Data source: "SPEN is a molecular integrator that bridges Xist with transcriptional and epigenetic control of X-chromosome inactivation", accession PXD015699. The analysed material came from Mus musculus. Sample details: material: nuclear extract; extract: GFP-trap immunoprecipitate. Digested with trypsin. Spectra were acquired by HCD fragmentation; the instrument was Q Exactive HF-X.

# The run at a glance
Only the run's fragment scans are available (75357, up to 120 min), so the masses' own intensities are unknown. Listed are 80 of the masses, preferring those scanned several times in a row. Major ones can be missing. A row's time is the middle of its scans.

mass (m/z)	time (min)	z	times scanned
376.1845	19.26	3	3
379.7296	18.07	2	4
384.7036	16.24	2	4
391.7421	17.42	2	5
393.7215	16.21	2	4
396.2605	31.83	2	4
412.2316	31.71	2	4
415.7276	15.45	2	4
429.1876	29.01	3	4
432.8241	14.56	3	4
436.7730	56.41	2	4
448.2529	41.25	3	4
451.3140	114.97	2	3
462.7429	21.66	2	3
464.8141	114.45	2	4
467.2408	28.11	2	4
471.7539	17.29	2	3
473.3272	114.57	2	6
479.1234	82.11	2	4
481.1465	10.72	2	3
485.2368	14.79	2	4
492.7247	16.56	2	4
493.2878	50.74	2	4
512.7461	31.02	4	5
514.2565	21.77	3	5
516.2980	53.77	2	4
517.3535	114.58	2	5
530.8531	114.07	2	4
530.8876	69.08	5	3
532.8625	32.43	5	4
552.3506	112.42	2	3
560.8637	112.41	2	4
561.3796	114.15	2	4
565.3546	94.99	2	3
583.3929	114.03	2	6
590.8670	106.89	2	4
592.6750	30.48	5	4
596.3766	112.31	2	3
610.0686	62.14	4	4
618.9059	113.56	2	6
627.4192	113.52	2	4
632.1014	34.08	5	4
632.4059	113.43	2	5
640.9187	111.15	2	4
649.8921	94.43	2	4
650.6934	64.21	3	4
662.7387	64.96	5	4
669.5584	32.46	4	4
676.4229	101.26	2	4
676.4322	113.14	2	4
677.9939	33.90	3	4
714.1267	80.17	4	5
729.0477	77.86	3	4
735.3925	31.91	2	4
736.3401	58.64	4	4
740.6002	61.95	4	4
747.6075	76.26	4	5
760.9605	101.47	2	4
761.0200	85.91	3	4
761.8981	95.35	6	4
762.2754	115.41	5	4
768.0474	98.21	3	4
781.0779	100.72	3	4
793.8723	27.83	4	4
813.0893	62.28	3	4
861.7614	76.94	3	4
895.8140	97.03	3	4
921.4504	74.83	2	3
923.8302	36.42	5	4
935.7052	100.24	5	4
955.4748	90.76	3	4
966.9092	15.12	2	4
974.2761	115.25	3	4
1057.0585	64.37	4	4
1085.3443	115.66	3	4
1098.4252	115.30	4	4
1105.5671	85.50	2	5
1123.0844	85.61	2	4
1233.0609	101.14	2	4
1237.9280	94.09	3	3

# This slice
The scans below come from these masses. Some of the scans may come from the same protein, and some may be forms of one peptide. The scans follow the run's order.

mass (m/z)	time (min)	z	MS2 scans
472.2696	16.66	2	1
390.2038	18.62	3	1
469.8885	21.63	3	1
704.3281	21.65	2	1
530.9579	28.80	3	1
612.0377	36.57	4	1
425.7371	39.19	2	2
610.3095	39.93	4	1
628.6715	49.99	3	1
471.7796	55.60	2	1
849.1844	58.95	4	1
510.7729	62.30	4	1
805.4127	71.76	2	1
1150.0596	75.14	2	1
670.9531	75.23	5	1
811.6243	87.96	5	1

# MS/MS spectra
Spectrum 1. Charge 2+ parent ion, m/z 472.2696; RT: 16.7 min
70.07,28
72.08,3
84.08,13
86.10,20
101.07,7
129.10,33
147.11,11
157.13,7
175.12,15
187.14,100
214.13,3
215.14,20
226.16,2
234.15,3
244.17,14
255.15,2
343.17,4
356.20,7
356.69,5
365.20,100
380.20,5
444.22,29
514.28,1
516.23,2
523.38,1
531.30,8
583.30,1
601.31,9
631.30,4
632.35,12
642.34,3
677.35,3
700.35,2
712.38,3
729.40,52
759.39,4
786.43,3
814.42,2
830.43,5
Peaks accounted for: P immonium (70.07), K-NH3 immonium (84.08), L/I immonium (86.10), y1-H2O (129.10), y1 (147.11), a2 (187.14), b2 (215.14), y6-H2O++ (356.20), y6-NH3++ (356.69), y6++ (365.20), y4-NH3 (514.28), y4 (531.30), y5 (632.35), y6-NH3 (712.38), y6 (729.40)
Potential peptides:
- TLPTNNRK - probable
Protein: Testis-expressed protein 10 (Tex10, Q3URQ0)

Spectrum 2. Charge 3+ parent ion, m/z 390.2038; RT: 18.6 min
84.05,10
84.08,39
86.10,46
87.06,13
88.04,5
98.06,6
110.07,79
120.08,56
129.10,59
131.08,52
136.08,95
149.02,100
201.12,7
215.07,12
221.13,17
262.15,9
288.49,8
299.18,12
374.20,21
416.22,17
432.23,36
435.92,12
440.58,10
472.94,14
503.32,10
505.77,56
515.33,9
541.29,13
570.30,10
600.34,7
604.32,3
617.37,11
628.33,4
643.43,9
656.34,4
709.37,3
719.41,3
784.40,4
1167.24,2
Peaks accounted for: H immonium (110.07), F immonium (120.08), a2 (131.08), y2 (262.15), y8+++ (288.49), y4 (416.22), y8++ (432.23), y9++ (505.77), y10++ (541.29), y6 (570.30), y7-NH3 (709.37)
Potential peptides:
- SAFHRGPPGSR - secure
Protein: Proline-rich protein 3 (Prr3, Q811B5)

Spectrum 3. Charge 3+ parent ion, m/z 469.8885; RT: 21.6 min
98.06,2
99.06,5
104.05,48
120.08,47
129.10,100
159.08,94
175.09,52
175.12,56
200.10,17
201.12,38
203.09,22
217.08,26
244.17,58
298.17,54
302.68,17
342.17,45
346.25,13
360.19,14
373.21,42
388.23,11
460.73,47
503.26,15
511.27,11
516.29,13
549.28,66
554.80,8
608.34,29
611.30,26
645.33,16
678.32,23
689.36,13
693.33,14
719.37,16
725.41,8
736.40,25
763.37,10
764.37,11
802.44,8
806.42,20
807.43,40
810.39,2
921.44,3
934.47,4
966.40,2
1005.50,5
Peaks accounted for: a2 (159.08), y1 (175.12), y8++ (503.26), y4 (549.28), y10++ (611.30), y5 (678.32), y6 (806.42), y7 (934.47), y8 (1005.50)
Potential peptides:
- DASEAQKEPNYR - secure
Protein: Zinc finger protein 462 (Znf462, B1AWL2)

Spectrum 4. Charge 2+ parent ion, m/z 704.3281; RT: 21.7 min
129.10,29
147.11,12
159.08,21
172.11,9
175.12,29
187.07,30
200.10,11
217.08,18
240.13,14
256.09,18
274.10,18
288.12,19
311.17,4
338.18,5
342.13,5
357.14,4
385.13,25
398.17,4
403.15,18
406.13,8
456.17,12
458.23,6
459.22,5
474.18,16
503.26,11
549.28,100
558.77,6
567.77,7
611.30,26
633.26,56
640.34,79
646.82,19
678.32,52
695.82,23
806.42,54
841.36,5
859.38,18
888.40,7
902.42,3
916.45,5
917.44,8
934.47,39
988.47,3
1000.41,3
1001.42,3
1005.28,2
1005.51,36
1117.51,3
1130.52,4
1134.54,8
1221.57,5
The same neutral mass as scan 3, at another charge and at about the same time. Recurring here: that scan's y1, y4, y5, y6, y7, y8, y8++ and y10++.
Peaks accounted for: a2 (159.08), internal AQ-CO (172.11), y1 (175.12), b2 (187.07), internal AQ (200.10), internal SE (217.08), b3-H2O (256.09), b3 (274.10), internal ASE (288.12), y2 (338.18), b4-H2O (385.13), b4 (403.15), b5-H2O (456.17), y7-NH3++ (459.22), b5 (474.18), y8++ (503.26), y4 (549.28), y9++ (567.77), y10++ (611.30), y11++ (646.82), y5 (678.32), p-NH3++ (695.82), y6 (806.42), b8-H2O (841.36), b8 (859.38), y7-NH3 (917.44), y7 (934.47), y8 (1005.51), y9 (1134.54), y10 (1221.57)
Potential peptides:
- DASEAQKEPNYR - secure
Protein: Zinc finger protein 462 (Znf462, B1AWL2)

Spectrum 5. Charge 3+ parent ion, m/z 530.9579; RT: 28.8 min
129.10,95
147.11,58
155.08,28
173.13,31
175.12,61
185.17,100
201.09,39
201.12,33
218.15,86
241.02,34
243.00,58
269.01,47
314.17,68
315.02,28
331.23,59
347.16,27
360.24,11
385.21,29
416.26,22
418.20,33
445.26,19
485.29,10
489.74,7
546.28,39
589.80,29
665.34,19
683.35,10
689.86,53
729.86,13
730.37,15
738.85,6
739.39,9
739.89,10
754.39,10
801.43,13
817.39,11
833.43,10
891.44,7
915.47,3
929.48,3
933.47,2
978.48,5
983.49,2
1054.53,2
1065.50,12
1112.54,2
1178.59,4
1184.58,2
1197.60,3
Peaks accounted for: y1-H2O (129.10), y1 (147.11), a2 (185.17), y9++ (489.74), y5 (546.28), y11++ (589.80), y6-H2O (665.34), y6 (683.35), y13++ (689.86), y14++ (739.39), y14++ M+1 (739.89), y7 (754.39), y8 (891.44), y9 (978.48), y10 (1065.50), y11 (1178.59)
Potential peptides:
- IVSLLSSHAHPSSQK - secure
Protein: Zinc finger protein 462 (Znf462, B1AWL2)

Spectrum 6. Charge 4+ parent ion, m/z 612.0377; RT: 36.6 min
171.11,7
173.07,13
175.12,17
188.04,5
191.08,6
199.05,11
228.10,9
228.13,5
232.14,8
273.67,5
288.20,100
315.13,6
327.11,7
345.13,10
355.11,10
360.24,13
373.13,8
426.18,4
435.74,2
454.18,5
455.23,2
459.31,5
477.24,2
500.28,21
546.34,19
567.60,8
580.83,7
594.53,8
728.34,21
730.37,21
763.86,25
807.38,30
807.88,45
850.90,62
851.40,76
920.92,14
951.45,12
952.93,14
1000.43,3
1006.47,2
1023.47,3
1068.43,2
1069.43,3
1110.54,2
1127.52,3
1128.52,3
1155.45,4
Peaks accounted for: none
Potential peptides: unknown

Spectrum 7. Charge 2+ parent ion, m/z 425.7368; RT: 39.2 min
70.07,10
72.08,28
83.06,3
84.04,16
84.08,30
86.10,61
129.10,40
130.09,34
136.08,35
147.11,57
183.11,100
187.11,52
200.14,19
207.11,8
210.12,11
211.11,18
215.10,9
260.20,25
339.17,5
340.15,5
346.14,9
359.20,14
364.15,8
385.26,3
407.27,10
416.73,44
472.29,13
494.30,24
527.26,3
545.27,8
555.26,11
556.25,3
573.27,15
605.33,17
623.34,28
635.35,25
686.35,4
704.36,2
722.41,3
Peaks accounted for: V immonium (72.08), E-H2O immonium (84.04), K-NH3 immonium (84.08), L/I immonium (86.10), y1-H2O (129.10), y1-NH3 (130.09), y1 (147.11), a2 (200.14), b2-H2O (210.12), b2-NH3 (211.11), y2 (260.20), b3-H2O (339.17), b3-NH3 (340.15), internal ESF-H2O (346.14), internal ESF (364.15), y3 (407.27), p-H2O++ (416.73), y4 (494.30), b5-H2O (573.27), y5-H2O (605.33), y5 (623.34), b6-H2O (686.35), b6 (704.36), y6 (722.41)
Potential peptides:
- QVESFLK - secure
Protein: Kinesin-like protein KIF22 (Kif22, Q3V300)

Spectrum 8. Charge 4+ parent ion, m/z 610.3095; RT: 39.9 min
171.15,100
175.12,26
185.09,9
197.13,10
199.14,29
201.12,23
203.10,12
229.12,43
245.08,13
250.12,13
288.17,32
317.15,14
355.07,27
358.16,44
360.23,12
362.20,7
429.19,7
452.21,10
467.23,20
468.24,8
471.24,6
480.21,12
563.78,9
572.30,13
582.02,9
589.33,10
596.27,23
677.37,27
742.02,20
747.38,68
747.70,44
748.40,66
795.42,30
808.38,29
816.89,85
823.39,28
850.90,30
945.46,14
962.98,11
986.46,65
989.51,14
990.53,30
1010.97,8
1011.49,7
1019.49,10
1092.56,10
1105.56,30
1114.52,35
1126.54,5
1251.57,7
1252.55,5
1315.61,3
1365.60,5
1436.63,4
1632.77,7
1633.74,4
Peaks accounted for: a2 (171.15), y1 (175.12), b2 (199.14), internal TTN (317.15), y3 (467.23), internal TTNY (480.21), y4 (596.27), y13-NH3++ (808.38), y13++ (816.89), y6 (823.39), y7 (986.46), y16-NH3++ (1010.97), y16++ (1019.49), y8 (1114.52), y9 (1251.57), y13 (1632.77)
Potential peptides:
- VVTTNYKPVANHQYNIEYER - secure
Protein: General transcription factor IIF subunit 2 (Gtf2f2, Q8R0A0)

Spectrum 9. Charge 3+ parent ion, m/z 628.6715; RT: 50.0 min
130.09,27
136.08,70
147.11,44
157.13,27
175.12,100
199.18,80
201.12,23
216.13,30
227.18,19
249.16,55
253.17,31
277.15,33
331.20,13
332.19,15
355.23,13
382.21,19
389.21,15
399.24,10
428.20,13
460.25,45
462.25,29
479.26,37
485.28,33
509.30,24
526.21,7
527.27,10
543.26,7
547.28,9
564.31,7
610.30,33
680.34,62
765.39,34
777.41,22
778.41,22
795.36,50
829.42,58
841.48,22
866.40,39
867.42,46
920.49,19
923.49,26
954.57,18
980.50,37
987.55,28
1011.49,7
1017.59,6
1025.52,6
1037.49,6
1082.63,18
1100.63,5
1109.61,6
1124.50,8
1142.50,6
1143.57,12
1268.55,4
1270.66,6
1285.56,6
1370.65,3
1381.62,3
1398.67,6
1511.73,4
Peaks accounted for: y1-NH3 (130.09), y1 (147.11), a2 (199.18), b2 (227.18), b3 (355.23), y13++ (765.39), y14++ (829.42), b13 (1511.73)
Potential peptides:
- LIQMQPNRDATENLIK - probable
Protein: Testis-expressed protein 10 (Tex10, Q3URQ0)
Apparently also in the isolation window: IYISNTFSPSK, 2+, precursor 628.83. Ions: b2 (277.15), y3 (331.20), y8 (867.42), y9 (980.50), y10 (1143.57)

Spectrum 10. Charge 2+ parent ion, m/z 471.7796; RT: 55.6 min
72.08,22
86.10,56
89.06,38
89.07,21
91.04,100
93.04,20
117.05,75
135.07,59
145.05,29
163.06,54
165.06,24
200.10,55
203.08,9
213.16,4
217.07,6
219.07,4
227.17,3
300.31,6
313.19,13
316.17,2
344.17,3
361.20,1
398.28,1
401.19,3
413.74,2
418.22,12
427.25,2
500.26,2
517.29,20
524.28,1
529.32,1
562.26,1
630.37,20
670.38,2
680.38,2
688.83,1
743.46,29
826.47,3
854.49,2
Peaks accounted for: V immonium (72.08), L/I immonium (86.10), b2 (200.10), b3 (313.19), y2-NH3 (344.17), y2 (361.20), y3-NH3 (401.19), y3 (418.22), y4-NH3 (500.26), y4 (517.29), y5 (630.37), y6 (743.46), y7-NH3 (854.49)
Potential peptides:
- AQLIVGWR - secure
Protein: Kinesin-like protein KIF22 (Kif22, Q3V300)

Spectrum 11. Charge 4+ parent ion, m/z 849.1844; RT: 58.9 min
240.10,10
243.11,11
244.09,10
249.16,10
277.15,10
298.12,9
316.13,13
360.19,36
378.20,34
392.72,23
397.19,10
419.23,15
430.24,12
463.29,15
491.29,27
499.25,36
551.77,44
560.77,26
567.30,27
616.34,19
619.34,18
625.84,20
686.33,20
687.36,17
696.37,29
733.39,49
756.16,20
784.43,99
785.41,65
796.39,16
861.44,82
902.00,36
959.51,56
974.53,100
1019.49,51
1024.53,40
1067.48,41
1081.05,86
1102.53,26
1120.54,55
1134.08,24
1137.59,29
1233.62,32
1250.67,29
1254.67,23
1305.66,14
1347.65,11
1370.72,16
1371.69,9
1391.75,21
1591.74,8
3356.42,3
Peaks accounted for: b2 (243.11), internal NE (244.09), y8++ (392.72), y4 (430.24), b10-H2O++ (551.77), b10++ (560.77), y6 (616.34), b6 (686.33), y14-H2O++ (687.36), y14++ (696.37), y8 (784.43), y18++ (902.00), y19++ (959.51), b9 (1019.49), y21++ (1081.05), b10-H2O (1102.53), b10 (1120.54), y22++ (1137.59), b11 (1233.62), y13 (1254.67), b24++ (1305.66), b12 (1347.65), y14 (1391.75), b14 (1591.74)
Potential peptides:
- NQGRTEVSFTLNEDLANIHDIGGKPASVSAPR - probable
Protein: General transcription factor IIF subunit 2 (Gtf2f2, Q8R0A0)

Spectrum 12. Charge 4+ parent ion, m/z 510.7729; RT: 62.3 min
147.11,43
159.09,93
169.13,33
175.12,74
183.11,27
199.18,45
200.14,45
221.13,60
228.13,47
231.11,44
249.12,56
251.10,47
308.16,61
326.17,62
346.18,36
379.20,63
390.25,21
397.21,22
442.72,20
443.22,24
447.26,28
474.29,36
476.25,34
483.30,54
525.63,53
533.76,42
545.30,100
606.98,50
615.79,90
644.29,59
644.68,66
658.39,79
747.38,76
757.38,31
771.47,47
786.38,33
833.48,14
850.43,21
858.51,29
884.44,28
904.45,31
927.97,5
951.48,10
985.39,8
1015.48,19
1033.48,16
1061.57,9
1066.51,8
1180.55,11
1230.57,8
Peaks accounted for: y1 (147.11), a2 (200.14), b2 (228.13), y8++ (442.72), y5 (447.26), y11++ (615.79), y7 (747.38), y14++ (786.38), y15++ (850.43), y8 (884.44), y9 (1015.48), y11 (1230.57)
Potential peptides:
- LNIKDLLSQMHHYSGGVK - secure
Protein: Testis-expressed protein 10 (Tex10, Q3URQ0)

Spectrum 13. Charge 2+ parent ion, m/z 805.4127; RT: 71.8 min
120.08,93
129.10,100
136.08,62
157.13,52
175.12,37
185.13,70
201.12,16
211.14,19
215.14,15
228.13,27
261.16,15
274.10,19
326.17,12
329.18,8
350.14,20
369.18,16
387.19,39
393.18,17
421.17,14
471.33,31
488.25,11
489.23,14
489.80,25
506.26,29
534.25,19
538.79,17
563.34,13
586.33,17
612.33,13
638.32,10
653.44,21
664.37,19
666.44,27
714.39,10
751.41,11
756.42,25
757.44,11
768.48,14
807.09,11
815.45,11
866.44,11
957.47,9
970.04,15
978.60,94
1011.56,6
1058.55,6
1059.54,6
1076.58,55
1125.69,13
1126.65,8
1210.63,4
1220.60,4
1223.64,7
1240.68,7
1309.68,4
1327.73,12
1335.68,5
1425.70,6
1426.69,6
Peaks accounted for: F immonium (120.08), y1-H2O (129.10), a2 (157.13), b2 (185.13), internal PL (211.14), internal ASD (274.10), internal PLD (326.17), internal SDF (350.14), b4-H2O (369.18), b4 (387.19), internal ASDF (421.17), y4 (471.33), y9-H3PO4++ (489.80), a5 (506.26), b5 (534.25), y9++ (538.79), y10-H3PO4++ (563.34), y10++ (612.33), y5 (638.32), y6-H3PO4 (653.44), y12-H3PO4++ (664.37), y6 (751.41), p-H3PO4++ (756.42), y7 (866.44), y9-H3PO4 (978.60), y9-H2O (1058.55), y9-NH3 (1059.54), y9 (1076.58), y10 (1223.64), y11-H3PO4 (1240.68), y12-H3PO4 (1327.73), y12 (1425.70), y12 M+1 (1426.69)
Potential peptides:
- LASDFPLDLS(+79.97)PVKK - probable
Protein: Zinc finger protein 462 (Znf462, B1AWL2)

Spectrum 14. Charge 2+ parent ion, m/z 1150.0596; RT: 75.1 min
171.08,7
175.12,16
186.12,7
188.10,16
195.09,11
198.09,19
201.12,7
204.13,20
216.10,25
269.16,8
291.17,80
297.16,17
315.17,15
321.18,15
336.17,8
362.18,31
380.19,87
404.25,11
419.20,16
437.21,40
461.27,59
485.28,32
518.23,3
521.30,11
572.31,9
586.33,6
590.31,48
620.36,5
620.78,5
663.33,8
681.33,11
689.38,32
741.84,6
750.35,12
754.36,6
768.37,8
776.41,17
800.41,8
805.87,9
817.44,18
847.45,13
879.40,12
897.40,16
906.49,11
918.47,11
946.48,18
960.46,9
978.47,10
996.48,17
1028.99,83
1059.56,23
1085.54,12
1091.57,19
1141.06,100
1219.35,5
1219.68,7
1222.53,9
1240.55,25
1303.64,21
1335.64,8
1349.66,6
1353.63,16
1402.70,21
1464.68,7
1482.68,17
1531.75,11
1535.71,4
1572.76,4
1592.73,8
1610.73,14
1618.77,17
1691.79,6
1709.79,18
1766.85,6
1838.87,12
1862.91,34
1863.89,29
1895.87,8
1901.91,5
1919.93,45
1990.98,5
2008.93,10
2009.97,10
Peaks accounted for: y2-H2O (186.12), internal HG (195.09), internal IS (201.12), y2 (204.13), y3 (291.17), internal GISG (315.17), b3-H2O (362.18), b3 (380.19), y4 (404.25), b4-H2O (419.20), b4 (437.21), y5 (461.27), y6-H2O (572.31), y6 (590.31), b11++ (620.78), b6-H2O (663.33), b6 (681.33), y7 (689.38), b13++ (741.84), b7-H2O (750.35), b7 (768.37), y8-NH3 (800.41), b14++ (805.87), y8 (817.44), b8-H2O (879.40), b8 (897.40), y9 (946.48), y18++ (960.46), b9-H2O (978.47), b9 (996.48), y19++ (1028.99), y10 (1059.56), y20++ (1085.54), p-H2O++ (1141.06), b11-H2O (1222.53), b11 (1240.55), y12 (1303.64), b12-H2O (1335.64), b12 (1353.63), y13 (1402.70), b13-H2O (1464.68), b13 (1482.68), y14 (1531.75), b14-H2O (1592.73), b14 (1610.73), y15 (1618.77), b15-H2O (1691.79), b15 (1709.79), y17 (1862.91), b17 (1895.87), y18-H2O (1901.91), y18 (1919.93), b18 (2008.93)
Potential peptides:
- ELHGPFSEVEDLEQVEGISGK - secure
Protein: Kinesin-like protein KIF22 (Kif22, Q3V300)

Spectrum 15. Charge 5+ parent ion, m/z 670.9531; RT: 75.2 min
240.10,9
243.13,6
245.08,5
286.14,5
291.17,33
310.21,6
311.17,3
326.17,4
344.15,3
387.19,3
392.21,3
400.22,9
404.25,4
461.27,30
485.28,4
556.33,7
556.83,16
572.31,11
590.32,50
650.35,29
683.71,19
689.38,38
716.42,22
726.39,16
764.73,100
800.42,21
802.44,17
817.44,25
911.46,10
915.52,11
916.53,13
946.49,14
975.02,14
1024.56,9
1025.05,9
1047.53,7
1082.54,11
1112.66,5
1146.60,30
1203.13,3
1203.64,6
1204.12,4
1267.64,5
Compared with scan 14, this peptide measures about 1051.62 Da heavier. Recurring here: that scan's y3, y4, y5, y6, y7, y8 and y9. Shifted by that mass, divided by the ion's charge: that scan's b11++ to 1146.60 (b20++ here).
Peaks accounted for: internal EL (243.13), internal ED (245.08), internal VEG (286.14), y3 (291.17), b3-NH3 (311.17), internal VED (344.15), internal EGIS (387.19), y8-H2O++ (400.22), y4 (404.25), y5 (461.27), y6-H2O (572.31), y6 (590.32), b17+++ (650.35), y7 (689.38), b12++ (716.42), b19+++ (726.39), b20+++ (764.73), y8-NH3 (800.42), y8 (817.44), y9 (946.49), b17++ (975.02), b18++ (1024.56), b20++ (1146.60), b21++ (1203.13), b21++ M+1 (1203.64)
Potential peptides:
- KAQLIVGWRELHGPFSEVEDLEQVEGISGK - probable
Protein: Kinesin-like protein KIF22 (Kif22, Q3V300)

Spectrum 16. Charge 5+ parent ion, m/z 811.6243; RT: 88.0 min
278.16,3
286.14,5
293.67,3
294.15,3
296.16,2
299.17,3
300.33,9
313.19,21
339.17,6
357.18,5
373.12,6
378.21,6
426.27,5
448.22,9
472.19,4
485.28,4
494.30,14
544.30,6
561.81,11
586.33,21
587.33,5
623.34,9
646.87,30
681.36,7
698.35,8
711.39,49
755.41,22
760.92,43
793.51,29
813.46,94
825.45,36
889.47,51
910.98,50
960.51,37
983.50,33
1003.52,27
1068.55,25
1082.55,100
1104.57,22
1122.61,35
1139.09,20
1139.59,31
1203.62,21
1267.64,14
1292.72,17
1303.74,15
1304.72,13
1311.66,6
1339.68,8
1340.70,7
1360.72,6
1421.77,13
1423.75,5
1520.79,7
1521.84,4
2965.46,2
Peaks accounted for: internal VEG (286.14), b3-NH3 (296.16), b3 (313.19), internal EQV-H2O (339.17), internal EQV (357.18), b4 (426.27), internal KQVE (485.28), y4 (494.30), y10++ (561.81), y5 (623.34), y12++ (646.87), y13++ (711.39), y14++ (760.92), y16++ (889.47), b16++ (910.98), b17++ (960.51), y18++ (1003.52), b19++ (1082.55), y10 (1122.61), b20++ (1139.09), b20++ M+1 (1139.59), b21++ (1203.62), b22++ (1267.64), y12 (1292.72), b11 (1303.74), y13 (1421.77)
Potential peptides:
- AQLIVGWRELHGPFSEVEDLEQVEGISGKQVESFLK - probable
Protein: Kinesin-like protein KIF22 (Kif22, Q3V300)

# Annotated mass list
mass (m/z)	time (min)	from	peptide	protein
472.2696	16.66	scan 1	TLPTNNRK	Tex10
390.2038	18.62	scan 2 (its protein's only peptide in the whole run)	SAFHRGPPGSR	Prr3 (rests on one peptide)
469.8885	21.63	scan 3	DASEAQKEPNYR	Znf462
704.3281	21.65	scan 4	DASEAQKEPNYR	Znf462
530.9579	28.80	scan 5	IVSLLSSHAHPSSQK	Znf462
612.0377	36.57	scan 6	unknown	-
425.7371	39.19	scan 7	QVESFLK	Kif22
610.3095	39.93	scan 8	VVTTNYKPVANHQYNIEYER	Gtf2f2
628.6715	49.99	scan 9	LIQMQPNRDATENLIK	Tex10
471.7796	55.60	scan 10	AQLIVGWR	Kif22
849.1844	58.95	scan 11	NQGRTEVSFTLNEDLANIHDIGGKPASVSAPR	Gtf2f2
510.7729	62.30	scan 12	LNIKDLLSQMHHYSGGVK	Tex10
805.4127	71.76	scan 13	LASDFPLDLS(+79.97)PVKK	Znf462
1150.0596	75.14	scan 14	ELHGPFSEVEDLEQVEGISGK	Kif22
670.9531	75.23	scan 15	KAQLIVGWRELHGPFSEVEDLEQVEGISGK	Kif22
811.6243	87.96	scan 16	AQLIVGWRELHGPFSEVEDLEQVEGISGKQVESFLK	Kif22

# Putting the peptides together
- Scans 1, 9 and 12: 3 peptides of Testis-expressed protein 10 (Tex10, Q3URQ0). These scans cover residues 49-74 and 488-503 of its 928 residues.
- Scans 3, 4, 5 and 13: 3 peptides of Zinc finger protein 462 (Znf462, B1AWL2). These scans cover residues 672-685, 757-768 and 2106-2120 of its 2495 residues.
- Scans 7, 10, 14, 15 and 16: 5 peptides of Kinesin-like protein KIF22 (Kif22, Q3V300). These scans cover residues 609-645 of its 660 residues.
- Scans 8 and 11: 2 peptides of General transcription factor IIF subunit 2 (Gtf2f2, Q8R0A0). These scans cover residues 48-79 and 148-167 of its 249 residues.